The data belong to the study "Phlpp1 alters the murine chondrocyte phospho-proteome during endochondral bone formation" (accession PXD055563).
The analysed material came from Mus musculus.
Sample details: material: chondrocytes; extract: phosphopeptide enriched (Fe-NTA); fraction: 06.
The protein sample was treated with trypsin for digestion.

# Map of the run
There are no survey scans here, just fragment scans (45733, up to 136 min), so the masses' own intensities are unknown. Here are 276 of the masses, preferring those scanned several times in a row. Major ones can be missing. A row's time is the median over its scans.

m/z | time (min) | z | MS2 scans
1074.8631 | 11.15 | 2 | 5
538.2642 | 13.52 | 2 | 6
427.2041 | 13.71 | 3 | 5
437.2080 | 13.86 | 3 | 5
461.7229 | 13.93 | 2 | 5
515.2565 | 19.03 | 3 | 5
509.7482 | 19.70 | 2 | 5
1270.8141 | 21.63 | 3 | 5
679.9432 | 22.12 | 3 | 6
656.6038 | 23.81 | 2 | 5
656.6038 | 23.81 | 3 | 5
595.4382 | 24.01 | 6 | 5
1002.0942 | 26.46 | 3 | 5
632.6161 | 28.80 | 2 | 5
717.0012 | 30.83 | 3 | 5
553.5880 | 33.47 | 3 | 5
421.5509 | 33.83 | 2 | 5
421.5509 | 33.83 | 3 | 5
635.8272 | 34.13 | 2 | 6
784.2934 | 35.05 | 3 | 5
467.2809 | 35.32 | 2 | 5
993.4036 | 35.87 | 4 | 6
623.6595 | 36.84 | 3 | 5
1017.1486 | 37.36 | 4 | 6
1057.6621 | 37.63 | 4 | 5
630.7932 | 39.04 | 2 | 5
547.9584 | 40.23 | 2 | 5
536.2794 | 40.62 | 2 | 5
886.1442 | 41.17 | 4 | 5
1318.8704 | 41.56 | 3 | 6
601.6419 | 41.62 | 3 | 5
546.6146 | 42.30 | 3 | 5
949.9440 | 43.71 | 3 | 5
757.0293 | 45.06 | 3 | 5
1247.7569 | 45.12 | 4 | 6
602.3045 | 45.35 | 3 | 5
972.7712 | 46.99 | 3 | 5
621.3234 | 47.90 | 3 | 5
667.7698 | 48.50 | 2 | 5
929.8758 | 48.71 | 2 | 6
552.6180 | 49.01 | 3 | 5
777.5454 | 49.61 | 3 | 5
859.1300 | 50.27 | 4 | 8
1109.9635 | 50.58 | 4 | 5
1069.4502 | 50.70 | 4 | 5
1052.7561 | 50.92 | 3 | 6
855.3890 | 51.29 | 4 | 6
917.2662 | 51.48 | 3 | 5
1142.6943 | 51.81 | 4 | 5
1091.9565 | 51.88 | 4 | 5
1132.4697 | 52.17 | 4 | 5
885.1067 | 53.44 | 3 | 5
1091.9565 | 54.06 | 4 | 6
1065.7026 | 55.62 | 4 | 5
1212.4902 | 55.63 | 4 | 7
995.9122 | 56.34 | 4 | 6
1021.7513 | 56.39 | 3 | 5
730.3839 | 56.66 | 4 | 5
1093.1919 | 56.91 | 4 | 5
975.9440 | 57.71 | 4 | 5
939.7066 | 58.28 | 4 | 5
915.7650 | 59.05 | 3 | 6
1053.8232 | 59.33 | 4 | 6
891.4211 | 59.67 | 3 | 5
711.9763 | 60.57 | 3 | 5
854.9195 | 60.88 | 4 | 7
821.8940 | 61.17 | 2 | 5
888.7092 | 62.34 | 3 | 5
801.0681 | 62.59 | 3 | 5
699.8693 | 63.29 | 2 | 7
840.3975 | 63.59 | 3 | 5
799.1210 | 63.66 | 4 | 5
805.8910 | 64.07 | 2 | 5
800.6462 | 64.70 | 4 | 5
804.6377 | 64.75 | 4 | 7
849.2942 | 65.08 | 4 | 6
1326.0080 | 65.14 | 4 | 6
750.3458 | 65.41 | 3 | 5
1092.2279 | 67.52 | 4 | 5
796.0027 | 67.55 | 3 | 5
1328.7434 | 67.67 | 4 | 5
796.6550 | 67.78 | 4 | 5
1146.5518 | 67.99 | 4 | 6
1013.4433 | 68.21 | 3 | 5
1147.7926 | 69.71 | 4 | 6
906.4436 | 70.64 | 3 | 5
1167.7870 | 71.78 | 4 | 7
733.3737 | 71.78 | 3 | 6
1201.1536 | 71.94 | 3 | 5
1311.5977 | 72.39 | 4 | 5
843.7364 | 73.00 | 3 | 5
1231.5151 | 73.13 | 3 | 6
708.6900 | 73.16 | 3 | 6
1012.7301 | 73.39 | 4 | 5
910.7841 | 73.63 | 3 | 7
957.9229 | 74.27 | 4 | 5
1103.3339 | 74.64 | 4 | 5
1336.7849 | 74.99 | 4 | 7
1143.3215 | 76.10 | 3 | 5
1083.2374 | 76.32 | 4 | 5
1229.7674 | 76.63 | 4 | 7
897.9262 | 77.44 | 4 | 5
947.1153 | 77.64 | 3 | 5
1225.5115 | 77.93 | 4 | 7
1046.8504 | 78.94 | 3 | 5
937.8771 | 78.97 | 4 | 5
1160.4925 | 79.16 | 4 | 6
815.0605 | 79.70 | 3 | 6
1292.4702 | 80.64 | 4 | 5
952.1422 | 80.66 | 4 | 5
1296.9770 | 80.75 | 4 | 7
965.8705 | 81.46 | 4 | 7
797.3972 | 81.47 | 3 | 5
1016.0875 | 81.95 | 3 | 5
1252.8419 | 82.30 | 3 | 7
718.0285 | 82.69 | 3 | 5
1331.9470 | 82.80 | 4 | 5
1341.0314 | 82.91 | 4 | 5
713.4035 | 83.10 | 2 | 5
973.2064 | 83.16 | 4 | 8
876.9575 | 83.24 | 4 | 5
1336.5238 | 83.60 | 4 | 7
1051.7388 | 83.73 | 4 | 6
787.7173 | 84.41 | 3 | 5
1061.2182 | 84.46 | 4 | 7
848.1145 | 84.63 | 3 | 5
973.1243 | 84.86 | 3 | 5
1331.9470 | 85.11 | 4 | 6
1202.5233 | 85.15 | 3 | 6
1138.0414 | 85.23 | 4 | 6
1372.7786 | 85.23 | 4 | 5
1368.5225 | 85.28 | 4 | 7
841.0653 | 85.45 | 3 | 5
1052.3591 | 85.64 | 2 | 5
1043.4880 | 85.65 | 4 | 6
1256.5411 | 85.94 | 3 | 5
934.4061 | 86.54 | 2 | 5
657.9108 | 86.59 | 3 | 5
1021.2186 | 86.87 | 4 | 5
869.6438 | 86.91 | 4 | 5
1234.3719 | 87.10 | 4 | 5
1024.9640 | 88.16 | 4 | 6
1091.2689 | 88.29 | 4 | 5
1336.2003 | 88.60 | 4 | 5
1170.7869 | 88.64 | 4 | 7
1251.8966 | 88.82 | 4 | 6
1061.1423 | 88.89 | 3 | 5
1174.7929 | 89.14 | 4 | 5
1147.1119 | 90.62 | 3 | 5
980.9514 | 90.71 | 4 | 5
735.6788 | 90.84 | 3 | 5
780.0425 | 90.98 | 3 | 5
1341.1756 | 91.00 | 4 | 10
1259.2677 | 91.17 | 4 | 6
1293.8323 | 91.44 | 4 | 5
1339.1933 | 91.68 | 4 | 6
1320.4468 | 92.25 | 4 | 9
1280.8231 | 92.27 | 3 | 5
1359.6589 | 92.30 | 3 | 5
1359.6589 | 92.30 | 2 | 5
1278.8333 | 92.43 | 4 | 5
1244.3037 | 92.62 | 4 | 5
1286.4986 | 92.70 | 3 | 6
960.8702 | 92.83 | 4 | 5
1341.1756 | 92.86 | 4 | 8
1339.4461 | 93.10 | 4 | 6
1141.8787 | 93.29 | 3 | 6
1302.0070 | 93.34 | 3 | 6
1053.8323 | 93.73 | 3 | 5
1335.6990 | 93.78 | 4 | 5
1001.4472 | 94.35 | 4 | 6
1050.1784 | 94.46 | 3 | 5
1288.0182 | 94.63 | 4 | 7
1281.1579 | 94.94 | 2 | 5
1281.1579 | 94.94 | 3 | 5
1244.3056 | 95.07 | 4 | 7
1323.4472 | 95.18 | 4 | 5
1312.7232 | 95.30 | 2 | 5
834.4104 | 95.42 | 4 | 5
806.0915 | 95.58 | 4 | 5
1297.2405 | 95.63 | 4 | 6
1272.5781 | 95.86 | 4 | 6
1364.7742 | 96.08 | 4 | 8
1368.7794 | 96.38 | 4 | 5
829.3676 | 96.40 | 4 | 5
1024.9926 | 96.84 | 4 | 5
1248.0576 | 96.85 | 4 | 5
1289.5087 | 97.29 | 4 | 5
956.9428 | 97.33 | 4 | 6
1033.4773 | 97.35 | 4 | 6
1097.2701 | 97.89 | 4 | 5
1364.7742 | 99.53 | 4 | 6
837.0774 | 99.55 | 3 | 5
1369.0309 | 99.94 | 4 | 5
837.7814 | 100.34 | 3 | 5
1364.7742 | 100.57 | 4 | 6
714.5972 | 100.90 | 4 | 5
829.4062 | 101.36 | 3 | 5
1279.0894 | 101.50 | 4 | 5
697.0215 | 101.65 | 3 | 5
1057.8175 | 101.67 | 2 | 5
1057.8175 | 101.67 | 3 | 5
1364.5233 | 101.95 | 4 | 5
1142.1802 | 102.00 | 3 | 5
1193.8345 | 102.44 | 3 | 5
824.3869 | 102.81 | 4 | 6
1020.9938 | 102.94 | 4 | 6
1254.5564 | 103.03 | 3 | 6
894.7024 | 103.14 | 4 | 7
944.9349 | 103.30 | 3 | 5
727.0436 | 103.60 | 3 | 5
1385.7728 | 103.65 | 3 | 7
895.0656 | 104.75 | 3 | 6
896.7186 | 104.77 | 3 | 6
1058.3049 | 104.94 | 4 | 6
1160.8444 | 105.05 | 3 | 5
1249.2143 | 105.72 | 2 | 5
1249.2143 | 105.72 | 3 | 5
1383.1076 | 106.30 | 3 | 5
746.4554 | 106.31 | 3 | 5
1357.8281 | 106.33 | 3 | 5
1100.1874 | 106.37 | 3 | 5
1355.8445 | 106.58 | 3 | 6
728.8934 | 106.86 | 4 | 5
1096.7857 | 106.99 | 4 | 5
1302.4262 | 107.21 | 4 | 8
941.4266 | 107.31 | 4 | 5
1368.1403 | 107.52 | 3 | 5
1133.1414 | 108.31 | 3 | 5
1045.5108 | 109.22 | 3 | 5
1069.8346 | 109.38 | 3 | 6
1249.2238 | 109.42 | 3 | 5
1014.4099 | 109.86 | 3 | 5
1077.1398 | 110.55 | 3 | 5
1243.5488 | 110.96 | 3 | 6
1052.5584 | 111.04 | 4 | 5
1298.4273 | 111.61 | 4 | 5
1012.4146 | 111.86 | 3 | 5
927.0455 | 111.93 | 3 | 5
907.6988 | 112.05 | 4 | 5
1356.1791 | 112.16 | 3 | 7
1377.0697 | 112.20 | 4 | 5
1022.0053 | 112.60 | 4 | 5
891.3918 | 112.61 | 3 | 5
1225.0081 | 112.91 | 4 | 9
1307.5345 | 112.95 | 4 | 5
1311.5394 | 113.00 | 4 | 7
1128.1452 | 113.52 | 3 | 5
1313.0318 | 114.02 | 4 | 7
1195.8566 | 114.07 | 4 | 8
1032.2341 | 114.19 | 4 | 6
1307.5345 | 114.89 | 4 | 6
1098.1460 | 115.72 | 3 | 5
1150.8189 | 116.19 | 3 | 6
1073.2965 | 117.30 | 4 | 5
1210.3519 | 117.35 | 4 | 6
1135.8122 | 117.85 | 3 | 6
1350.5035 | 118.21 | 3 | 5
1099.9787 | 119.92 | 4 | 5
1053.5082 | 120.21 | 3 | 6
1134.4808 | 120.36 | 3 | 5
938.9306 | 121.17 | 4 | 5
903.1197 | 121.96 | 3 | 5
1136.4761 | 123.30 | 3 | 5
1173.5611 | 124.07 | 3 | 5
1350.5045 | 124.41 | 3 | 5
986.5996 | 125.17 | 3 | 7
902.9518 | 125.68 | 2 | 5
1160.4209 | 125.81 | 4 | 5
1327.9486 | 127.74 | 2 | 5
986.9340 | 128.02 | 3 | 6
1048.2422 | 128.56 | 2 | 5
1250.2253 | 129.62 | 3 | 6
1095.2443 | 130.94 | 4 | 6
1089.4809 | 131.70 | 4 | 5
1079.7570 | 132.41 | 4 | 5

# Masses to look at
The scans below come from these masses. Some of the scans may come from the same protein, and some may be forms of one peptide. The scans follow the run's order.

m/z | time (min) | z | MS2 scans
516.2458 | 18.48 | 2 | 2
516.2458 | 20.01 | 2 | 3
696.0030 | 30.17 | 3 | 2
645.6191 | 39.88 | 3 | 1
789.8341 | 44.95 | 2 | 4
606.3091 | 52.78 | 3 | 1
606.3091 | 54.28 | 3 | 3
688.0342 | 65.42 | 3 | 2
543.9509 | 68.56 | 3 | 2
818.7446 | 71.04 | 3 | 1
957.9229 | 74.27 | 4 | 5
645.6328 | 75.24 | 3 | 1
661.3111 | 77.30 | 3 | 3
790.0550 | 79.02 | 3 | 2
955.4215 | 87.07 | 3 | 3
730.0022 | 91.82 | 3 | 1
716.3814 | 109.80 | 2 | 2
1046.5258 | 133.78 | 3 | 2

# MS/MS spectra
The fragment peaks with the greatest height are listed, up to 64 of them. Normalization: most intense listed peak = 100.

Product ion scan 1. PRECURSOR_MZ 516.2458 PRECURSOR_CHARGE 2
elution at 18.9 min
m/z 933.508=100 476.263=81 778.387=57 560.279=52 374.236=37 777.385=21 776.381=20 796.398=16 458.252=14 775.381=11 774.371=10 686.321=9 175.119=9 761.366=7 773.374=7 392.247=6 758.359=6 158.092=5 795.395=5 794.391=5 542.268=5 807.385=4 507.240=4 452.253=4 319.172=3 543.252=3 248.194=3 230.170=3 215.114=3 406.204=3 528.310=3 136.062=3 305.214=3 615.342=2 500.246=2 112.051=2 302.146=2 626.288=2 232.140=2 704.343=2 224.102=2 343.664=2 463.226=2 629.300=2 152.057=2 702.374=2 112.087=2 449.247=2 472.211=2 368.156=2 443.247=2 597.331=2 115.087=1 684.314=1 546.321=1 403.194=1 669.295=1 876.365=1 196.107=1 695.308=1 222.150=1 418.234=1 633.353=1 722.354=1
Peptide: (tmtpro)-S(ph)PGSSGR
Confidence in the match: 0.99
Other candidates: none found
Protein: Mediator of RNA polymerase II transcription subunit 1 (Med1, Q925J9)
Identified fragments: 112.09 [imm. R-NH3], 158.09 [y_1-NH3], 175.12 [y_1], 215.11 [y_2-NH3], 232.14 [y_2], 302.15 [y_3-NH3], 305.21 [whole tag], 319.17 [y_3], 406.20 [y_4], 463.23 [y_5], 472.21 [b_1], 507.24 [prec-H2O²⁺], 528.31 [b_3-H3PO4], 542.27 [y_6-H2O], 543.25 [y_6-NH3], 560.28 [y_6], 615.34 [b_4-H3PO4], 626.29 [b_3], 695.31 [b_4-H2O], 702.37 [b_5-H3PO4]

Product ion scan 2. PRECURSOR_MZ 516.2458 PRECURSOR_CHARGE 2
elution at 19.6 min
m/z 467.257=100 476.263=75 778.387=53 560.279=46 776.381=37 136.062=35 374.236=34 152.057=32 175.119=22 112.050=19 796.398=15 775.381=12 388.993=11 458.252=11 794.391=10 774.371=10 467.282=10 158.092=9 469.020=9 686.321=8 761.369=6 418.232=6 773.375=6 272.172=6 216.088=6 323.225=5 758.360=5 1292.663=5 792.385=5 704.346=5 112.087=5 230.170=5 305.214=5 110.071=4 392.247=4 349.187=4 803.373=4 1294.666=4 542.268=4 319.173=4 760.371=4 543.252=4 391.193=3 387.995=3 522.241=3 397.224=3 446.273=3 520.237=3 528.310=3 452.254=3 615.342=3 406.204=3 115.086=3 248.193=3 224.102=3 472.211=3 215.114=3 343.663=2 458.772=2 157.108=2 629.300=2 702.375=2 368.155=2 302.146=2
The same precursor as scan 1. Shared peaks include scan 1's b_1, y_1, y_3, y_4 and y_6.
Peptide: (tmtpro)-S(ph)PGSSGR
Confidence in the match: 0.99
Other candidates: none found
Protein: Mediator of RNA polymerase II transcription subunit 1 (Med1, Q925J9)
Identified fragments: 112.09 [imm. R-NH3], 157.11 [y_1-H2O], 158.09 [y_1-NH3], 175.12 [y_1], 215.11 [y_2-NH3], 302.15 [y_3-NH3], 305.21 [whole tag], 319.17 [y_3], 406.20 [y_4], 467.26 [prec-H3PO4²⁺], 472.21 [b_1], 528.31 [b_3-H3PO4], 542.27 [y_6-H2O], 543.25 [y_6-NH3], 560.28 [y_6], 615.34 [b_4-H3PO4], 702.38 [b_5-H3PO4]

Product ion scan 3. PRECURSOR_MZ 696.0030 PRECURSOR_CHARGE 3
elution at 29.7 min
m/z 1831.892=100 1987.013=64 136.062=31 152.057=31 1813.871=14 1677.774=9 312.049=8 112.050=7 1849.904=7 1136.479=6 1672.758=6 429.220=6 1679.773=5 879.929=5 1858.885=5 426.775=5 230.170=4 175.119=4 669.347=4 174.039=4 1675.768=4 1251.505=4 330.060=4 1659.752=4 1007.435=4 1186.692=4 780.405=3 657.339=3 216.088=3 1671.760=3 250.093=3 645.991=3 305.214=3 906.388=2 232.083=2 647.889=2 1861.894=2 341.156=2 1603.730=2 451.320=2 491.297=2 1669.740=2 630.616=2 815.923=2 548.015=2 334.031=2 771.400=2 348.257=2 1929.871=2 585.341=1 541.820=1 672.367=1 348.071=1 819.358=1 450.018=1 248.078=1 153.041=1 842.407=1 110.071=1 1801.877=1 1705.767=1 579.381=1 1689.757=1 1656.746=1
Peptide: (tmtpro)-K(tmtpro)DETSSSSEANS(ph)R
Confidence in the match: 0.90
Other candidates: none found
Protein: Histone-lysine N-methyltransferase EZH2 (Ezh2, Q61188)
Identified fragments: 175.12 [y_1], 305.21 [whole tag], 426.78 [b_2²⁺], 429.22 [y_4-H3PO4], 491.30 [b_3²⁺], 541.82 [b_4²⁺], 585.34 [b_5²⁺], 672.37 [b_7²⁺], 771.40 [b_9-H2O²⁺], 780.41 [b_9²⁺], 815.92 [b_10²⁺], 819.36 [y_8-H3PO4], 906.39 [y_9-H3PO4], 1007.44 [y_10-H3PO4], 1136.48 [y_11-H3PO4], 1251.51 [y_12-H3PO4]

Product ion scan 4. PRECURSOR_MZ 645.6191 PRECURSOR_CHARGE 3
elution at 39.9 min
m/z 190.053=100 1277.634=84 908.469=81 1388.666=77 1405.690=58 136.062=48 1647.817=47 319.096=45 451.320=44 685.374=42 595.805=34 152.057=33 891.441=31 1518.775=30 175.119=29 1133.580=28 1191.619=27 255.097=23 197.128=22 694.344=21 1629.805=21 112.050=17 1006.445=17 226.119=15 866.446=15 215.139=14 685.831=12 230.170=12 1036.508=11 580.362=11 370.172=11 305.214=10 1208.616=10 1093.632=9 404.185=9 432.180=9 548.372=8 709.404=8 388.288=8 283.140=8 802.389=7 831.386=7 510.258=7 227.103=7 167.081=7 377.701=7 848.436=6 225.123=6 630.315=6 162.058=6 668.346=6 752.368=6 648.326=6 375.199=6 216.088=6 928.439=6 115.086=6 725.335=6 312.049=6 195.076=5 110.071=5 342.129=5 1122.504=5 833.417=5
Peptide: (ac)-M(ox)EIQSGPQPGS(ph)PGRAER
Confidence in the match: 0.99
Other candidates: none found
Protein: Tubulin--tyrosine ligase-like protein 12 (Ttll12, Q3UDE2)
Identified fragments: 162.06 [a_1], 175.12 [y_1], 190.05 [b_1], 226.12 [PQ internal], 255.10 [b_2-CH4SO], 283.14 [GPQ internal], 319.10 [b_2], 370.17 [QSGP internal], 375.20 [y_3], 377.70 [y_7-H3PO4²⁺], 404.19 [a_3], 432.18 [b_3], 595.81 [y_12-H3PO4²⁺], 668.35 [y_6-NH3], 685.37 [y_6], 908.47 [y_9-H3PO4], 1006.45 [y_9], 1133.58 [y_11-H3PO4], 1277.63 [y_13-H3PO4], 1405.69 [y_14-H3PO4], 1518.78 [y_15-H3PO4], 1647.82 [y_16-H3PO4]

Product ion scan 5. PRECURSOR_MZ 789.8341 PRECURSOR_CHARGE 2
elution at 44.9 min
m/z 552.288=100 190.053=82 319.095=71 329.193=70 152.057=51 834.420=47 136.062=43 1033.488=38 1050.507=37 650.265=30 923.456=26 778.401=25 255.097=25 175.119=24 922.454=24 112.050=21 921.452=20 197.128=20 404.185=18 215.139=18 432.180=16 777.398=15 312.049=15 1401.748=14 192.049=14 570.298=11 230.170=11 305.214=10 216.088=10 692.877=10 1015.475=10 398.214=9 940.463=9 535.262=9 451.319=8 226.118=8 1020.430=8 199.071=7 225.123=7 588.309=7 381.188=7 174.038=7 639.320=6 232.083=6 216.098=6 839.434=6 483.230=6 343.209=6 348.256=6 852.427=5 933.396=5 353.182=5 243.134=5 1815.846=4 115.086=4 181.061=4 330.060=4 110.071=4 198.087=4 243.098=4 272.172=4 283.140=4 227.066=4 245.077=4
Compared with scan 4, the neutral mass is about 356.18 Da lighter. The peaks in common include that scan's b_1, b_2, b_3 and y_1. Moved by the same mass: that scan's y_6 to 329.19 (y_3 here), y_9 to 650.27 (y_6 here).
Peptide: (ac)-M(ox)EIQSGPQPGS(ph)PGR
Confidence in the match: 0.99
Other candidates: none found
Protein: Tubulin--tyrosine ligase-like protein 12 (Ttll12, Q3UDE2)
Identified fragments: 175.12 [y_1], 190.05 [b_1], 198.09 [QS-H2O internal], 215.14 [EI-CO internal], 216.10 [QS internal], 225.12 [EI-H2O internal], 226.12 [PQ internal], 243.13 [EI internal], 255.10 [b_2-CH4SO], 283.14 [GPQ internal], 319.10 [b_2], 329.19 [y_3], 398.21 [y_4-H3PO4], 404.19 [a_3], 432.18 [b_3], 552.29 [y_6-H3PO4], 650.27 [y_6], 777.40 [y_8-H3PO4], 834.42 [y_9-H3PO4], 921.45 [y_10-H3PO4]

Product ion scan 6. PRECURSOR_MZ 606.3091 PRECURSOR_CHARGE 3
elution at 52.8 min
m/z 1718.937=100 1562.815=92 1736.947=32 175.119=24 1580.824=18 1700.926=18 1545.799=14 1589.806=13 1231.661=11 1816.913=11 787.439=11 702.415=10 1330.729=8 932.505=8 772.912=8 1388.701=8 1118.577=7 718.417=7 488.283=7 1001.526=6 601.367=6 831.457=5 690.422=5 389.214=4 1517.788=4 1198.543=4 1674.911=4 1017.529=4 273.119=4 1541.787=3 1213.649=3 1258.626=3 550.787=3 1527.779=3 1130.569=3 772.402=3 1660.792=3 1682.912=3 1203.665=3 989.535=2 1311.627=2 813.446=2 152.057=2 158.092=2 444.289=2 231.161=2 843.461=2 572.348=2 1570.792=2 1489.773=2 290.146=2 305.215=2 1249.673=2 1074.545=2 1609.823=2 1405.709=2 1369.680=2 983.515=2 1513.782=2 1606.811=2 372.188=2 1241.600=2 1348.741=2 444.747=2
Peptide: (tmtpro)-RQES(ph)TETLVVDR
Confidence in the match: 0.95
Other candidates: none found
Protein: TRAF3-interacting protein 1 (Traf3ip1, Q149C2)
Identified fragments: 158.09 [y_1-NH3], 175.12 [y_1], 231.16 [b_1²⁺], 273.12 [y_2-NH3], 290.15 [y_2], 305.22 [whole tag], 372.19 [y_3-NH3], 389.21 [y_3], 444.75 [b_5-H3PO4²⁺], 488.28 [y_4], 572.35 [b_2-NH3], 601.37 [y_5], 690.42 [a_3], 702.42 [y_6], 718.42 [b_3], 772.91 [b_11-H3PO4²⁺], 787.44 [b_4-H3PO4], 813.45 [y_7-H2O], 831.46 [y_7], 932.51 [y_8], 1001.53 [y_9-H3PO4], 1017.53 [b_6-H3PO4], 1118.58 [b_7-H3PO4], 1130.57 [y_10-H3PO4], 1198.54 [b_7-H2O], 1231.66 [b_8-H3PO4], 1258.63 [y_11-H3PO4], 1311.63 [b_8-H2O], 1330.73 [b_9-H3PO4], 1527.78 [b_10], 1816.91 [prec]

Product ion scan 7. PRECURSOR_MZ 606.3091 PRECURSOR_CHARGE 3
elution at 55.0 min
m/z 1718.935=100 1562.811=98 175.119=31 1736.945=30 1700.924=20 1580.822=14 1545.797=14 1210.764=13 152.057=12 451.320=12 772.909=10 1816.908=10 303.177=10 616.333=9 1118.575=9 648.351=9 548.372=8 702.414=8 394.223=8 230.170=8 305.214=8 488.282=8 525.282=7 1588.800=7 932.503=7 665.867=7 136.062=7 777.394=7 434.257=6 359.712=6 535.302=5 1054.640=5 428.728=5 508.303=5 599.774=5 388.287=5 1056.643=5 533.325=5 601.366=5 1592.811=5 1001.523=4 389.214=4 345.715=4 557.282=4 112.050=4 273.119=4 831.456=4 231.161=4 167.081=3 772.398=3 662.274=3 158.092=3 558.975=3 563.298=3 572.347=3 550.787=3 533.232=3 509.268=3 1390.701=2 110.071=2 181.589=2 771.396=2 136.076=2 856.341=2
The same precursor as scan 6, but 2 min later. The peaks in common include scan 6's b_1²⁺, y_1, y_3, y_4, y_5, y_6, y_7 and y_8.
Peptide: (tmtpro)-RQES(ph)TETLVVDR
Confidence in the match: 0.99
Other candidates: none found
Protein: TRAF3-interacting protein 1 (Traf3ip1, Q149C2)
Identified fragments: 158.09 [y_1-NH3], 175.12 [y_1], 231.16 [b_1²⁺], 273.12 [y_2-NH3], 305.21 [whole tag], 359.71 [b_3²⁺], 389.21 [y_3], 394.22 [b_4-H3PO4²⁺], 488.28 [y_4], 509.27 [b_6-H3PO4²⁺], 572.35 [b_2-NH3], 599.77 [b_7-H2O²⁺], 601.37 [y_5], 616.33 [b_8-H3PO4²⁺], 665.87 [b_9-H3PO4²⁺], 702.41 [y_6], 772.91 [b_11-H3PO4²⁺], 831.46 [y_7], 932.50 [y_8], 1001.52 [y_9-H3PO4], 1118.58 [b_7-H3PO4], 1816.91 [prec]

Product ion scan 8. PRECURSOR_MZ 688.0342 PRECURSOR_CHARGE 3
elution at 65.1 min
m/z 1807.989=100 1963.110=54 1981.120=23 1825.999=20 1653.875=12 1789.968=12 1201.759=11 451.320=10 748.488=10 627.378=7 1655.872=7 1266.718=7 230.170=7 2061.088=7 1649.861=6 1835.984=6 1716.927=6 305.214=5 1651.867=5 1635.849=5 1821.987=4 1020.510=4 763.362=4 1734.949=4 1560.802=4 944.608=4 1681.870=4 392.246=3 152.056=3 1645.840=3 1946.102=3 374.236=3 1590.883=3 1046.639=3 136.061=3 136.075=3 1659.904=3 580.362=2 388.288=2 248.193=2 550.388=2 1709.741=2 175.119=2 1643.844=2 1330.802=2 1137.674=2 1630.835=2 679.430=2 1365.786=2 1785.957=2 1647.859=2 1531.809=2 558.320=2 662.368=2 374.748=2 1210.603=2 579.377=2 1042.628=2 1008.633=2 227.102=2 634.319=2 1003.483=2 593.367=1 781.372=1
Peptide: (tmtpro)-S(ph)MEETRPVPTVK(tmtpro)
Confidence in the match: 0.90
Other candidates: none found
Protein: Zinc finger ZZ-type and EF-hand domain-containing protein 1 (Zzef1, Q5SSH7)
Identified fragments: 305.21 [whole tag], 374.75 [y_4²⁺], 451.32 [y_1], 550.39 [y_2], 634.32 [b_3-H3PO4], 748.49 [y_4], 763.36 [b_4-H3PO4], 944.61 [y_6], 1020.51 [b_6-H3PO4], 1201.76 [y_8], 1330.80 [y_9], 1590.88 [y_11]

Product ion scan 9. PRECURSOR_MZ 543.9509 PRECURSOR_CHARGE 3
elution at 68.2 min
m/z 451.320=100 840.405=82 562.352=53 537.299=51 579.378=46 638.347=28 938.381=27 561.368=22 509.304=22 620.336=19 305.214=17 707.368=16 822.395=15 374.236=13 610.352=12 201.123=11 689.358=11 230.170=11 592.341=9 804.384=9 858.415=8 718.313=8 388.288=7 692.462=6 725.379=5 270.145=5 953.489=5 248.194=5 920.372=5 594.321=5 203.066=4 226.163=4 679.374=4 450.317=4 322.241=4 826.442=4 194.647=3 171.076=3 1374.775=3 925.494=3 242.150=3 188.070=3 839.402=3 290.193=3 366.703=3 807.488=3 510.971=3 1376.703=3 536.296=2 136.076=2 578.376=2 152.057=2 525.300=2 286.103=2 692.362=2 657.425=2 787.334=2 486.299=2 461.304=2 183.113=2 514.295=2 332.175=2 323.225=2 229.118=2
Peptide: (tmtpro)-S(ph)YTSDLQK(tmtpro)
Confidence in the match: 0.99
Other candidates: none found
Protein: LIM domain only 7 (Lmo7, A0AAQ4VMV9)
Identified fragments: 136.08 [imm. Y], 201.12 [DL-CO internal], 203.07 [SD internal], 226.16 [y_1²⁺], 229.12 [DL internal], 242.15 [LQ internal], 290.19 [y_2²⁺], 305.21 [whole tag], 451.32 [y_1], 537.30 [b_2-H3PO4], 561.37 [y_2-H2O], 562.35 [y_2-NH3], 579.38 [y_2], 638.35 [b_3-H3PO4], 692.46 [y_3], 718.31 [b_3-H2O], 725.38 [b_4-H3PO4], 807.49 [y_4], 840.41 [b_5-H3PO4], 920.37 [b_5-H2O], 938.38 [b_5], 953.49 [b_6-H3PO4]

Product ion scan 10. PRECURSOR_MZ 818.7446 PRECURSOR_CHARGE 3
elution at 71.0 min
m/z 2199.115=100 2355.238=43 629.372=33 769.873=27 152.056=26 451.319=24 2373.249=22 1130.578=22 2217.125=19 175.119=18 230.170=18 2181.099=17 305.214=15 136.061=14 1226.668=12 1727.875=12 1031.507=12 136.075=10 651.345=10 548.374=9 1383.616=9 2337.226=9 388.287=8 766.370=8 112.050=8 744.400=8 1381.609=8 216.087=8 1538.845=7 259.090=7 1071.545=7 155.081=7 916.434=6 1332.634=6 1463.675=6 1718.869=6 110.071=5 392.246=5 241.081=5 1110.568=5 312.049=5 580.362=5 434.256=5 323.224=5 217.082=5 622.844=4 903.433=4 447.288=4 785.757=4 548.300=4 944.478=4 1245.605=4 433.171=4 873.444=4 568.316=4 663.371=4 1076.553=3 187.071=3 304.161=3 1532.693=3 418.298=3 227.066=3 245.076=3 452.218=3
Peptide: (tmtpro)-SK(tmtpro)S(ph)MSDVSAEDVQNLR
Confidence in the match: 0.95
Other candidates: none found
Protein: LIM domain only 7 (Lmo7, A0AAQ4VMV9)
Identified fragments: 175.12 [y_1], 305.21 [whole tag], 392.25 [b_1], 433.17 [MSDV internal], 447.29 [b_3-H3PO4²⁺], 629.37 [y_5], 663.37 [b_7-H3PO4²⁺], 744.40 [y_6], 873.44 [y_7], 944.48 [y_8], 1031.51 [y_9], 1130.58 [y_10], 1226.67 [b_6-H3PO4], 1245.61 [y_11], 1332.63 [y_12], 1463.68 [y_13], 1532.69 [y_14-H3PO4], 1727.88 [b_11-H3PO4]

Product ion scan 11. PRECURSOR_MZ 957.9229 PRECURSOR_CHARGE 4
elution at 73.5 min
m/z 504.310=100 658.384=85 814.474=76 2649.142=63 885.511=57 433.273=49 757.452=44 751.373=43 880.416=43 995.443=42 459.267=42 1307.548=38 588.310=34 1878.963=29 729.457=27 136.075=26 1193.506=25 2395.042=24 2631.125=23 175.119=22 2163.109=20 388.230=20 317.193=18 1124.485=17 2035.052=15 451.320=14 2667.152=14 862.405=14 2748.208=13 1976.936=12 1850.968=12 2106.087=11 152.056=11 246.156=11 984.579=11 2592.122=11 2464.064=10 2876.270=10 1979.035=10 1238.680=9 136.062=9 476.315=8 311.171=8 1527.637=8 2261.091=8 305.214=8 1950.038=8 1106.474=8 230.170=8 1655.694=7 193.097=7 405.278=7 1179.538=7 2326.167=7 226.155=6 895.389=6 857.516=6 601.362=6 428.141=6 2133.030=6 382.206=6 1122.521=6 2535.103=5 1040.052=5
Peptide: (tmtpro)-QAPGVGAVGGAS(ph)PEREEVGAGYNS(ph)EDEYEAAAAR
Confidence in the match: 0.99
Other candidates: none found
Protein: OTU domain-containing protein 5 (Otud5, Q3U2S4)
Identified fragments: 136.08 [imm. Y], 175.12 [y_1], 246.16 [y_2], 305.21 [whole tag], 311.17 [PGVG internal], 317.19 [y_3], 382.21 [PGVGA internal], 388.23 [y_4], 405.28 [a_1], 433.27 [b_1], 459.27 [y_5], 476.32 [a_2], 504.31 [b_2], 588.31 [y_6], 601.36 [b_3], 658.38 [b_4], 729.46 [a_5], 751.37 [y_7], 757.45 [b_5], 814.47 [b_6], 857.52 [a_7], 862.41 [y_8-H2O], 880.42 [y_8], 885.51 [b_7], 984.58 [b_8], 995.44 [y_9], 1106.47 [y_10-H2O], 1124.49 [y_10], 1193.51 [y_11-H3PO4], 1238.68 [b_12-H3PO4], 1307.55 [y_12-H3PO4], 1527.64 [y_14-H3PO4], 1655.69 [y_16-H3PO4], 1878.96 [b_17-H3PO4], 1976.94 [b_17], 2035.05 [b_19-H3PO4], 2106.09 [b_20-H3PO4], 2133.03 [b_19], 2163.11 [b_21-H3PO4], 2261.09 [b_21], 2326.17 [b_22-H3PO4], 2395.04 [y_22-H3PO4]

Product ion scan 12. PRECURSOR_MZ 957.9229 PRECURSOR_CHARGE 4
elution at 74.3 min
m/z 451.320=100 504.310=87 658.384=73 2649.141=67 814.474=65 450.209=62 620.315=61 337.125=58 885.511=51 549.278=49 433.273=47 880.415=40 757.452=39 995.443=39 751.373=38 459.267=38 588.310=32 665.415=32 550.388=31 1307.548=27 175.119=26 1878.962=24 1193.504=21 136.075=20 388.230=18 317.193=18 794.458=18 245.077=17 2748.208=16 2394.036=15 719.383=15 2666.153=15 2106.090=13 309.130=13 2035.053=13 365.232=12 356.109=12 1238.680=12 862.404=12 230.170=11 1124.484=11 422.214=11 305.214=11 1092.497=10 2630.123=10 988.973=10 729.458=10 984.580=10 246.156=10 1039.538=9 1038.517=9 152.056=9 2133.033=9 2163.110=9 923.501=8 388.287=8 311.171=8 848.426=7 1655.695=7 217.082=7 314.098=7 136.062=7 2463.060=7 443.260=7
Same precursor as scan 11. Recurring here: that scan's y_3, y_4, y_5, y_6, y_7, y_8, y_9 and y_10.
Peptide: (tmtpro)-QAPGVGAVGGAS(ph)PEREEVGAGYNS(ph)EDEYEAAAAR
Confidence in the match: 0.99
Other candidates: none found
Protein: OTU domain-containing protein 5 (Otud5, Q3U2S4)
Identified fragments: 136.08 [imm. Y], 175.12 [y_1], 217.08 [ED-CO internal], 245.08 [ED internal], 246.16 [y_2], 305.21 [whole tag], 311.17 [PGVG internal], 317.19 [y_3], 388.23 [y_4], 433.27 [b_1], 459.27 [y_5], 504.31 [b_2], 588.31 [y_6], 658.38 [b_4], 729.46 [a_5], 751.37 [y_7], 757.45 [b_5], 814.47 [b_6], 862.40 [y_8-H2O], 880.42 [y_8], 885.51 [b_7], 984.58 [b_8], 988.97 [b_17²⁺], 995.44 [y_9], 1124.48 [y_10], 1193.50 [y_11-H3PO4], 1238.68 [b_12-H3PO4], 1307.55 [y_12-H3PO4], 1655.70 [y_16-H3PO4], 1878.96 [b_17-H3PO4], 2035.05 [b_19-H3PO4], 2106.09 [b_20-H3PO4], 2133.03 [b_19], 2163.11 [b_21-H3PO4]

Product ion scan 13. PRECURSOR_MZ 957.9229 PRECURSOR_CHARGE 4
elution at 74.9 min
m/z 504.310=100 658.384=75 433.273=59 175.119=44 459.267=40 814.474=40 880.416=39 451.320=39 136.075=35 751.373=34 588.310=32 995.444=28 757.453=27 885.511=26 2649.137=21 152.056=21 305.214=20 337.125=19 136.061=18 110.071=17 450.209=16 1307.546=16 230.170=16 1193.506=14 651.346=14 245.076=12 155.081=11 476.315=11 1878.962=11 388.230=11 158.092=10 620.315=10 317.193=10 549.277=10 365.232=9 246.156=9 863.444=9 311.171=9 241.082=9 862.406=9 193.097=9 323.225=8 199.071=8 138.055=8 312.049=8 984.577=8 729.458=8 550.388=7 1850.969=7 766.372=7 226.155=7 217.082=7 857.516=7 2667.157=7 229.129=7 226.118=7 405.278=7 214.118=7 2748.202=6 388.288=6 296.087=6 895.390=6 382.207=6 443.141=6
Same precursor as scan 11. Shared peaks include scan 11's y_2, y_3, y_4, y_5, y_6, y_7, y_8 and y_9.
Peptide: (tmtpro)-QAPGVGAVGGAS(ph)PEREEVGAGYNS(ph)EDEYEAAAAR
Confidence in the match: 0.95
Other candidates: none found
Protein: OTU domain-containing protein 5 (Otud5, Q3U2S4)
Identified fragments: 136.08 [imm. Y], 155.08 [PG internal], 158.09 [y_1-NH3], 175.12 [y_1], 214.12 [GVG internal], 217.08 [ED-CO internal], 226.12 [APG internal], 229.13 [y_2-NH3], 245.08 [ED internal], 246.16 [y_2], 305.21 [whole tag], 311.17 [PGVG internal], 317.19 [y_3], 382.21 [PGVGA internal], 388.23 [y_4], 405.28 [a_1], 433.27 [b_1], 459.27 [y_5], 476.32 [a_2], 504.31 [b_2], 588.31 [y_6], 658.38 [b_4], 729.46 [a_5], 751.37 [y_7], 757.45 [b_5], 814.47 [b_6], 857.52 [a_7], 862.41 [y_8-H2O], 880.42 [y_8], 885.51 [b_7], 984.58 [b_8], 995.44 [y_9], 1193.51 [y_11-H3PO4], 1307.55 [y_12-H3PO4], 1878.96 [b_17-H3PO4]

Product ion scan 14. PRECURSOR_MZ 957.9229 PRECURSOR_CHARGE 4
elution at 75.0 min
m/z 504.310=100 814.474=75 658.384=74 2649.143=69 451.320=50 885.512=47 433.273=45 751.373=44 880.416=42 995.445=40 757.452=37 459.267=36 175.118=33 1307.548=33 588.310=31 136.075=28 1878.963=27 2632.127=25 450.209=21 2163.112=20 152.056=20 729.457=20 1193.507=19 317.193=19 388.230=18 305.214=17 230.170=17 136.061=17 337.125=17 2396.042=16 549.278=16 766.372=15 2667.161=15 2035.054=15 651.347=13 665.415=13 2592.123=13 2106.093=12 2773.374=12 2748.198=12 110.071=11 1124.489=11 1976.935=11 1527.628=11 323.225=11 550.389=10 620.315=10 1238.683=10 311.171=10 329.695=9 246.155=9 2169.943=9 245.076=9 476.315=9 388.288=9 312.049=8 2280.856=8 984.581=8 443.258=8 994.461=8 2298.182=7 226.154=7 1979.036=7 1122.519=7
The same precursor as scan 11. Shared peaks include scan 11's y_3, y_4, y_5, y_6, y_7, y_8, y_9 and y_10.
Peptide: (tmtpro)-QAPGVGAVGGAS(ph)PEREEVGAGYNS(ph)EDEYEAAAAR
Confidence in the match: 0.99
Other candidates: none found
Protein: OTU domain-containing protein 5 (Otud5, Q3U2S4)
Identified fragments: 136.08 [imm. Y], 175.12 [y_1], 245.08 [ED internal], 246.16 [y_2], 305.21 [whole tag], 311.17 [PGVG internal], 317.19 [y_3], 388.23 [y_4], 433.27 [b_1], 459.27 [y_5], 476.32 [a_2], 504.31 [b_2], 588.31 [y_6], 658.38 [b_4], 729.46 [a_5], 751.37 [y_7], 757.45 [b_5], 814.47 [b_6], 880.42 [y_8], 885.51 [b_7], 984.58 [b_8], 995.45 [y_9], 1124.49 [y_10], 1193.51 [y_11-H3PO4], 1238.68 [b_12-H3PO4], 1307.55 [y_12-H3PO4], 1527.63 [y_14-H3PO4], 1878.96 [b_17-H3PO4], 1976.94 [b_17], 2035.05 [b_19-H3PO4], 2106.09 [b_20-H3PO4], 2163.11 [b_21-H3PO4]

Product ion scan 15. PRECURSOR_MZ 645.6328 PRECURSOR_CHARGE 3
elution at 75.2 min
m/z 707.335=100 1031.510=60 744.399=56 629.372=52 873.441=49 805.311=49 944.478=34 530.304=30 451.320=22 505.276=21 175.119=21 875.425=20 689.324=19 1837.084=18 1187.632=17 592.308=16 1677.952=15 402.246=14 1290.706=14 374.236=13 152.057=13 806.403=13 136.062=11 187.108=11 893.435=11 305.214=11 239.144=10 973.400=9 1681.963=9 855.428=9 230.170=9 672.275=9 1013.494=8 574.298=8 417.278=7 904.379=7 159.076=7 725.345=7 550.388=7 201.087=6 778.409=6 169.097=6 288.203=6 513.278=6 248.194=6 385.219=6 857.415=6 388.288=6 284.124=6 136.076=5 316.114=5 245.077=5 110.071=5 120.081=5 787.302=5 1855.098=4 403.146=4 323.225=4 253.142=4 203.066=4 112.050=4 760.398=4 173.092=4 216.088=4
Compared with scan 10, the neutral mass is about 519.34 Da lighter. Recurring here: scan 10's y_1, y_5, y_6, y_7, y_8 and y_9.
Peptide: (tmtpro)-S(ph)MSDVSAEDVQNLR
Confidence in the match: 0.99
Other candidates: none found
Protein: LIM domain only 7 (Lmo7, A0AAQ4VMV9)
Identified fragments: 159.08 [SA internal], 169.10 [VS-H2O internal], 173.09 [AE-CO internal], 175.12 [y_1], 187.11 [VS internal], 201.09 [AE internal], 203.07 [SD internal], 245.08 [ED internal], 288.20 [y_2], 305.21 [whole tag], 316.11 [AED internal], 385.22 [y_3-NH3], 402.25 [y_3], 403.15 [SAED internal], 505.28 [b_2-H3PO4], 513.28 [y_4-NH3], 530.30 [y_4], 592.31 [b_3-H3PO4], 629.37 [y_5], 672.28 [b_3-H2O], 707.34 [b_4-H3PO4], 744.40 [y_6], 787.30 [b_4-H2O], 805.31 [b_4], 806.40 [b_5-H3PO4], 855.43 [y_7-H2O], 873.44 [y_7], 893.44 [b_6-H3PO4], 904.38 [b_5], 944.48 [y_8], 973.40 [b_6-H2O], 1013.49 [y_9-H2O], 1031.51 [y_9]

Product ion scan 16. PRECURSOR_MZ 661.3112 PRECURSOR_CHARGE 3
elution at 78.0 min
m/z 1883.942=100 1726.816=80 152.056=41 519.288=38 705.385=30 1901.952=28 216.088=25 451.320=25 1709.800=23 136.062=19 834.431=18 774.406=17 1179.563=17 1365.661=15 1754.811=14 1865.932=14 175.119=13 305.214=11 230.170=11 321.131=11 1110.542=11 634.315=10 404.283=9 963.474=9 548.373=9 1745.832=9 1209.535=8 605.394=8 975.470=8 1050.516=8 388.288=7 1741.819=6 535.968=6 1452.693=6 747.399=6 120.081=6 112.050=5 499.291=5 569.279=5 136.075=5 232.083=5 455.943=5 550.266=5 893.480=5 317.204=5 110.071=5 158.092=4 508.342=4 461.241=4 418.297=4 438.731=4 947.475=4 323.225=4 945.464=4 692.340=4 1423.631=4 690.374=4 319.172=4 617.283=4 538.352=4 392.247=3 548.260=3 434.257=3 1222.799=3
Peptide: (tmtpro)-REDS(ph)FESLDSLGSR
Confidence in the match: 0.99
Other candidates: none found
Protein: LIM domain only 7 (Lmo7, A0AAQ4VMV9)
Identified fragments: 120.08 [imm. F], 158.09 [y_1-NH3], 175.12 [y_1], 305.21 [whole tag], 319.17 [y_3], 461.24 [b_5-H3PO4²⁺], 519.29 [y_5], 569.28 [b_7-H3PO4²⁺], 617.28 [y_6-NH3], 634.32 [y_6], 705.39 [b_3], 747.40 [y_7], 774.41 [b_4-H3PO4], 834.43 [y_8], 945.46 [y_9-H2O], 963.47 [y_9], 1050.52 [b_6-H3PO4], 1110.54 [y_10], 1179.56 [y_11-H3PO4], 1365.66 [b_9-H3PO4], 1423.63 [y_13-H3PO4], 1452.69 [b_10-H3PO4]

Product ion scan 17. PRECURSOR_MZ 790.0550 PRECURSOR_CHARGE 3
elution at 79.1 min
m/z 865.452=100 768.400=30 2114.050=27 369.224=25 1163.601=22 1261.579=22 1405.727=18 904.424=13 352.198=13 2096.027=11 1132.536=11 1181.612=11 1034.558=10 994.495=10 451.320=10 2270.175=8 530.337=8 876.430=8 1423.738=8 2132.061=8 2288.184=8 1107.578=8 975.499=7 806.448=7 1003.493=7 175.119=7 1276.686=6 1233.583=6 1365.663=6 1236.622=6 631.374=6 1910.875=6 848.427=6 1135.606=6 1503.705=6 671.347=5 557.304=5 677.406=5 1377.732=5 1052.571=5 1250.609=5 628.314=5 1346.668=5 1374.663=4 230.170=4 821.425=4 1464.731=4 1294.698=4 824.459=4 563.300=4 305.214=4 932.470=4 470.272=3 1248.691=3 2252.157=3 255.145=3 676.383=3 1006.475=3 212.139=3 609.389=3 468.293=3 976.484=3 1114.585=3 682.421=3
Peptide: (tmtpro)-RS(ph)FEVEEIEPPNSTPPR
Confidence in the match: 0.99
Other candidates: none found
Protein: Septin-9 (Septin9, Q80UG5)
Identified fragments: 175.12 [y_1], 255.15 [y_2-NH3], 305.21 [whole tag], 352.20 [y_3-NH3], 369.22 [y_3], 470.27 [y_4], 530.34 [b_2-H3PO4], 557.30 [y_5], 628.31 [b_2], 671.35 [y_6], 677.41 [b_3-H3PO4], 768.40 [y_7], 806.45 [b_4-H3PO4], 848.43 [y_8-NH3], 865.45 [y_8], 876.43 [a_4], 904.42 [b_4], 975.50 [a_5], 976.48 [y_9-H2O], 994.50 [y_9], 1003.49 [b_5], 1034.56 [b_6-H3PO4], 1107.58 [y_10], 1132.54 [b_6], 1163.60 [b_7-H3PO4], 1233.58 [a_7], 1236.62 [y_11], 1261.58 [b_7], 1276.69 [b_8-H3PO4], 1346.67 [a_8], 1365.66 [y_12], 1374.66 [b_8], 1405.73 [b_9-H3PO4], 1464.73 [y_13], 1503.71 [b_9]

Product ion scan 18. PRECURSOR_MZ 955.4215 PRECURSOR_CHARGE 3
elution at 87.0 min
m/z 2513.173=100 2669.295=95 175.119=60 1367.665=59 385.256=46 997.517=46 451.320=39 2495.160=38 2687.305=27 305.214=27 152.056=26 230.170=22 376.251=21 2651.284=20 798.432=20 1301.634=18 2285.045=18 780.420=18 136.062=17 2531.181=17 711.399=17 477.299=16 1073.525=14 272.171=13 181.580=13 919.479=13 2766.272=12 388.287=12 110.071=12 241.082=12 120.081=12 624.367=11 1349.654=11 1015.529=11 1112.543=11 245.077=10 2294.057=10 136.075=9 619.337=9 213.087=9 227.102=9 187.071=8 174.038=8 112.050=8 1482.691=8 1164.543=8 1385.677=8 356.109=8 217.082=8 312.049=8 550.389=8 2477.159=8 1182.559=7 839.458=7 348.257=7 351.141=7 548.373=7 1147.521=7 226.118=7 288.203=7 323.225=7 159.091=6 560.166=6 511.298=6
Peptide: (tmtpro)-ATFSSMSGLDSVS(ph)DSGEGRGS(ph)PLR
Confidence in the match: 0.60
Other candidates: (tmtpro)-ATFSSMSGLDS(ph)VSDSGEGRGS(ph)PLR, probability 0.35
These differ only in where the modification sits.
Protein: LIM domain only 7 (Lmo7, A0AAQ4VMV9)
Identified fragments, assuming the first: 120.08 [imm. F], 175.12 [y_1], 288.20 [y_2], 305.21 [whole tag], 348.26 [a_1], 376.25 [b_1], 385.26 [y_3], 477.30 [b_2], 511.30 [y_5-H3PO4], 624.37 [b_3], 711.40 [b_4], 780.42 [b_5-H2O], 798.43 [b_5], 997.52 [y_10-H3PO4], 1073.53 [b_8], 1112.54 [y_11-H3PO4], 1301.63 [b_10]

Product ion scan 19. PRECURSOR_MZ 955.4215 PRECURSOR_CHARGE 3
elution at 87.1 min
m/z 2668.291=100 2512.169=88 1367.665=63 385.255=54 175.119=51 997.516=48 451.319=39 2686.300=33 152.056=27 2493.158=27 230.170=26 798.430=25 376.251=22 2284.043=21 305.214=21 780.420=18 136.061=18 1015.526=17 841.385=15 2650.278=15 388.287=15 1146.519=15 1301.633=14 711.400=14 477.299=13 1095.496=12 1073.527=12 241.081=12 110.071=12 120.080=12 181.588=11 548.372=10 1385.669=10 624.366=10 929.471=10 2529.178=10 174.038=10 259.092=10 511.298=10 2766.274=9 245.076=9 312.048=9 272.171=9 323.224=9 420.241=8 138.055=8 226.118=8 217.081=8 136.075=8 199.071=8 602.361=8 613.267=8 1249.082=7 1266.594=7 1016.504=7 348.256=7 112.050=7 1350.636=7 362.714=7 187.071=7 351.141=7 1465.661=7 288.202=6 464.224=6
Peptide: (tmtpro)-ATFSSMSGLDSVS(ph)DSGEGRGS(ph)PLR
Confidence in the match: 0.55
Other candidates: (tmtpro)-ATFSSMSGLDS(ph)VSDSGEGRGS(ph)PLR, probability 0.40
These differ only in where the modification sits.
Protein: LIM domain only 7 (Lmo7, A0AAQ4VMV9)
Identified fragments, assuming the first: 120.08 [imm. F], 175.12 [y_1], 288.20 [y_2], 305.21 [whole tag], 348.26 [a_1], 362.71 [y_7-H3PO4²⁺], 376.25 [b_1], 385.26 [y_3], 477.30 [b_2], 511.30 [y_5-H3PO4], 624.37 [b_3], 711.40 [b_4], 780.42 [b_5-H2O], 798.43 [b_5], 929.47 [b_6], 997.52 [y_10-H3PO4], 1016.50 [b_7], 1073.53 [b_8], 1095.50 [y_10], 1301.63 [b_10]

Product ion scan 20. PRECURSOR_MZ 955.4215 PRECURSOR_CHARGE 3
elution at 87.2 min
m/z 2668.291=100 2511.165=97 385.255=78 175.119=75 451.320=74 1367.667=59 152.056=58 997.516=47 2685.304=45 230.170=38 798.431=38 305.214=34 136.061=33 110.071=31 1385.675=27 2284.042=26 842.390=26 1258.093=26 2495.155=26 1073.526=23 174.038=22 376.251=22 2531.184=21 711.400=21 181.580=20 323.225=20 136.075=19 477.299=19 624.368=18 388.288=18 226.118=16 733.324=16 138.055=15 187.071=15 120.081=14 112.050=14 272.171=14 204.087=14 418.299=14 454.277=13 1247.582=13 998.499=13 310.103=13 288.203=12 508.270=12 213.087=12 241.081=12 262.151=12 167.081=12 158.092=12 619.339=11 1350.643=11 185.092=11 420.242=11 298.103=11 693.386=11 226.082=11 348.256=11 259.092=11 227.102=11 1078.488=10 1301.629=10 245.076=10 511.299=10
Peptide: (tmtpro)-ATFSSMSGLDS(ph)VSDSGEGRGS(ph)PLR
Confidence in the match: 0.55
Other candidates: (tmtpro)-ATFSSMSGLDSVS(ph)DSGEGRGS(ph)PLR, probability 0.40
These differ only in where the modification sits.
Protein: LIM domain only 7 (Lmo7, A0AAQ4VMV9)
Identified fragments, assuming the first: 120.08 [imm. F], 158.09 [y_1-NH3], 175.12 [y_1], 288.20 [y_2], 305.21 [whole tag], 348.26 [a_1], 376.25 [b_1], 385.26 [y_3], 454.28 [y_4-H3PO4], 477.30 [b_2], 511.30 [y_5-H3PO4], 624.37 [b_3], 693.39 [b_4-H2O], 711.40 [b_4], 733.32 [y_14-H3PO4²⁺], 798.43 [b_5], 997.52 [y_10-H3PO4], 998.50 [b_7-H2O], 1073.53 [b_8], 1301.63 [b_10]

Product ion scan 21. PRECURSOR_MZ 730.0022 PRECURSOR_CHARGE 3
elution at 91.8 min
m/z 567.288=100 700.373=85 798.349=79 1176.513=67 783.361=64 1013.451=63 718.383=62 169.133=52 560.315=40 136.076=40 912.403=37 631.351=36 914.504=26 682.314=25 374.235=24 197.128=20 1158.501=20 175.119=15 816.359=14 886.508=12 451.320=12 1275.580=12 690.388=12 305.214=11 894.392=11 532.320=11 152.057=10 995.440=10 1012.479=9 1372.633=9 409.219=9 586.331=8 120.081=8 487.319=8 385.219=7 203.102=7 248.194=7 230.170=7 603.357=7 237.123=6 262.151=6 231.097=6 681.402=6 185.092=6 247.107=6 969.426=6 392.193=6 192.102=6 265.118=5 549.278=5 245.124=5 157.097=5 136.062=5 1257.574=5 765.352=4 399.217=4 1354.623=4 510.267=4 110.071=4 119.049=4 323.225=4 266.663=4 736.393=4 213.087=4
Peptide: (tmtpro)-S(ph)WASPVYTETDGTFSR
Confidence in the match: 0.99
Other candidates: none found
Protein: LIM domain only 7 (Lmo7, A0AAQ4VMV9)
Identified fragments: 120.08 [imm. F], 136.08 [imm. Y], 157.10 [SP-CO internal], 169.13 [PV-CO internal], 175.12 [y_1], 185.09 [SP internal], 197.13 [PV internal], 203.10 [TE-CO internal], 213.09 [TE-H2O internal], 231.10 [TE internal], 237.12 [YT-CO internal], 245.12 [y_2-NH3], 247.11 [YT-H2O internal], 262.15 [y_2], 265.12 [YT internal], 305.21 [whole tag], 409.22 [y_3], 510.27 [y_4], 549.28 [y_5-H2O], 560.32 [b_2-H3PO4], 567.29 [y_5], 631.35 [b_3-H3PO4], 682.31 [y_6], 718.38 [b_4-H3PO4], 765.35 [y_7-H2O], 783.36 [y_7], 798.35 [b_4-H2O], 816.36 [b_4], 894.39 [y_8-H2O], 912.40 [y_8], 914.50 [b_6-H3PO4], 995.44 [y_9-H2O], 1012.48 [b_6], 1013.45 [y_9], 1158.50 [y_10-H2O], 1176.51 [y_10], 1257.57 [y_11-H2O], 1275.58 [y_11], 1354.62 [y_12-H2O], 1372.63 [y_12]

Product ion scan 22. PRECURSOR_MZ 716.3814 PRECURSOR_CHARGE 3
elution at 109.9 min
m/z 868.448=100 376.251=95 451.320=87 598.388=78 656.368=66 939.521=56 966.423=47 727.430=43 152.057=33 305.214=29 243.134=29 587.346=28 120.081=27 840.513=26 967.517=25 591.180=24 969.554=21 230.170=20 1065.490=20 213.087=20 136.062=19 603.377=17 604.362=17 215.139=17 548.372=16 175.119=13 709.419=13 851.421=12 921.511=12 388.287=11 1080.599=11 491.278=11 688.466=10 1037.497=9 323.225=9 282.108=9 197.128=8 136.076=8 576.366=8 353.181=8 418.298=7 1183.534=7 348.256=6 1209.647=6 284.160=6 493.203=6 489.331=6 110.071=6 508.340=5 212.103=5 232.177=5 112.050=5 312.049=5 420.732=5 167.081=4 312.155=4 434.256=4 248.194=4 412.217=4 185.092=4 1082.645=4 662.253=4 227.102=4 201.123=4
Peptide: (tmtpro)-APNS(ph)PDVLEIEFK(tmtpro)
Confidence in the match: 0.99
Other candidates: none found
Protein: Argininosuccinate synthase (Ass1, P16460)
Identified fragments: 120.08 [imm. F], 185.09 [PD-CO internal], 212.10 [PN internal], 213.09 [PD internal], 215.14 [LE-CO internal], 243.13 [LE internal], 305.21 [whole tag], 312.16 [PDV internal], 348.26 [a_1], 376.25 [b_1], 451.32 [y_1], 587.35 [b_3], 591.18 [PNS(ph)PD internal], 598.39 [y_2], 656.37 [b_4-H3PO4], 709.42 [y_3-H2O], 727.43 [y_3], 840.51 [y_4], 868.45 [b_6-H3PO4], 966.42 [b_6], 967.52 [b_7-H3PO4], 969.55 [y_5], 1037.50 [a_7], 1065.49 [b_7], 1080.60 [b_8-H3PO4], 1082.65 [y_6], 1209.65 [b_9-H3PO4]

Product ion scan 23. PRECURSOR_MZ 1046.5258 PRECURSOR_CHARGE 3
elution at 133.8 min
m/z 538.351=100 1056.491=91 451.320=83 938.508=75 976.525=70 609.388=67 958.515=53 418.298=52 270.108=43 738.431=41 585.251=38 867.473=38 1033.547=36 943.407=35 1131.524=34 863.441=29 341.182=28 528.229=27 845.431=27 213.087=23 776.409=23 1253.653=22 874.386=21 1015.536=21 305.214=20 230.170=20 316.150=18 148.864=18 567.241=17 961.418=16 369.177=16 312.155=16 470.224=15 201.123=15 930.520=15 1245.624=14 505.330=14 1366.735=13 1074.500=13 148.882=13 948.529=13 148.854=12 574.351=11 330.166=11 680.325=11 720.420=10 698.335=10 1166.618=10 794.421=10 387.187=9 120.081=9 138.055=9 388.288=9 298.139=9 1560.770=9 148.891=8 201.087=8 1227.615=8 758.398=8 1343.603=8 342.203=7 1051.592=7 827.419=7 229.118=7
Peptide: (tmtpro)-LSS(ph)SDSIGPDVTDILSDIAEEASK(tmtpro)
Confidence in the match: 0.60
Other candidates: (tmtpro)-LSSS(ph)DSIGPDVTDILSDIAEEASK(tmtpro), probability 0.35
These differ only in where the modification sits.
Protein: Mediator of RNA polymerase II transcription subunit 1 (Med1, Q925J9)
Identified fragments, assuming the first: 201.09 [AE internal], 201.12 [SI internal], 213.09 [PD internal], 229.12 [DI internal], 270.11 [GPD internal], 298.14 [DSI-H2O internal], 305.21 [whole tag], 312.16 [PDV internal], 316.15 [DSI internal], 330.17 [TDI internal], 342.20 [DIL internal], 369.18 [GPDV internal], 387.19 [SDIA internal], 418.30 [b_1], 451.32 [y_1], 505.33 [b_2], 528.23 [PDVTD internal], 538.35 [y_2], 574.35 [b_3-H3PO4], 609.39 [y_3], 720.42 [y_4-H2O], 738.43 [y_4], 776.41 [b_5-H3PO4], 863.44 [b_6-H3PO4], 867.47 [y_5], 874.39 [b_5], 938.51 [y_6], 943.41 [b_6-H2O], 961.42 [b_6], 976.53 [b_7-H3PO4], 1033.55 [b_8-H3PO4], 1051.59 [y_7], 1056.49 [b_7-H2O], 1074.50 [b_7], 1131.52 [b_8], 1166.62 [y_8], 1245.62 [b_10-H3PO4], 1253.65 [y_9], 1343.60 [b_10], 1366.74 [y_10], 1560.77 [b_13-H3PO4]

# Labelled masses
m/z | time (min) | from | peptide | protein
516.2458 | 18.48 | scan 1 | (tmtpro)-S(ph)PGSSGR | Med1
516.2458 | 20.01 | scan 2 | (tmtpro)-S(ph)PGSSGR | Med1
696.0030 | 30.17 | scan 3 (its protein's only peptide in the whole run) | (tmtpro)-K(tmtpro)DETSSSSEANS(ph)R | Ezh2 (rests on one peptide)
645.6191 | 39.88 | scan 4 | (ac)-M(ox)EIQSGPQPGS(ph)PGRAER | Ttll12
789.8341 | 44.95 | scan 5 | (ac)-M(ox)EIQSGPQPGS(ph)PGR | Ttll12
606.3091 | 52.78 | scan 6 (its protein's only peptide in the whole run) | (tmtpro)-RQES(ph)TETLVVDR | Traf3ip1 (rests on one peptide)
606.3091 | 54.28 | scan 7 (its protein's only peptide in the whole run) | (tmtpro)-RQES(ph)TETLVVDR | Traf3ip1 (rests on one peptide)
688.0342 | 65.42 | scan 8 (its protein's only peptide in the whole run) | (tmtpro)-S(ph)MEETRPVPTVK(tmtpro) | Zzef1 (rests on one peptide)
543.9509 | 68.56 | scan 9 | (tmtpro)-S(ph)YTSDLQK(tmtpro) | Lmo7
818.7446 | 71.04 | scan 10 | (tmtpro)-SK(tmtpro)S(ph)MSDVSAEDVQNLR | Lmo7
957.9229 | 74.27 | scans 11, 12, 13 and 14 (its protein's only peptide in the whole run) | (tmtpro)-QAPGVGAVGGAS(ph)PEREEVGAGYNS(ph)EDEYEAAAAR | Otud5 (rests on one peptide)
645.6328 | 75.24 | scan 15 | (tmtpro)-S(ph)MSDVSAEDVQNLR | Lmo7
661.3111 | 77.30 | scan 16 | (tmtpro)-REDS(ph)FESLDSLGSR | Lmo7
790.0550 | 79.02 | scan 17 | (tmtpro)-RS(ph)FEVEEIEPPNSTPPR | Septin9
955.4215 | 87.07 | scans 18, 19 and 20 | (tmtpro)-ATFSSMSGLDSVS(ph)DSGEGRGS(ph)PLR (site uncertain) | Lmo7
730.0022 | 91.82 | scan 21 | (tmtpro)-S(ph)WASPVYTETDGTFSR | Lmo7
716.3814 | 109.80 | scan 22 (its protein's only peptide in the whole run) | (tmtpro)-APNS(ph)PDVLEIEFK(tmtpro) | Ass1 (rests on one peptide)
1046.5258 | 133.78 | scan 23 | (tmtpro)-LSS(ph)SDSIGPDVTDILSDIAEEASK(tmtpro) (site uncertain) | Med1

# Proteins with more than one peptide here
- Scans 1, 2 and 23: 2 peptides of Mediator of RNA polymerase II transcription subunit 1 (Med1, Q925J9). These scans cover residues 769-792 and 1042-1048 of its 1575 residues.
- Scans 4 and 5: 2 peptides of Tubulin--tyrosine ligase-like protein 12 (Ttll12, Q3UDE2). These scans cover residues 1-17 of its 639 residues.
- Scans 9, 10, 15, 16, 18, 19, 20 and 21: 6 peptides of LIM domain only 7 (Lmo7, A0AAQ4VMV9). These scans cover residues 191-204, 290-305, 316-331, 365-372 and 666-689 of its 1347 residues.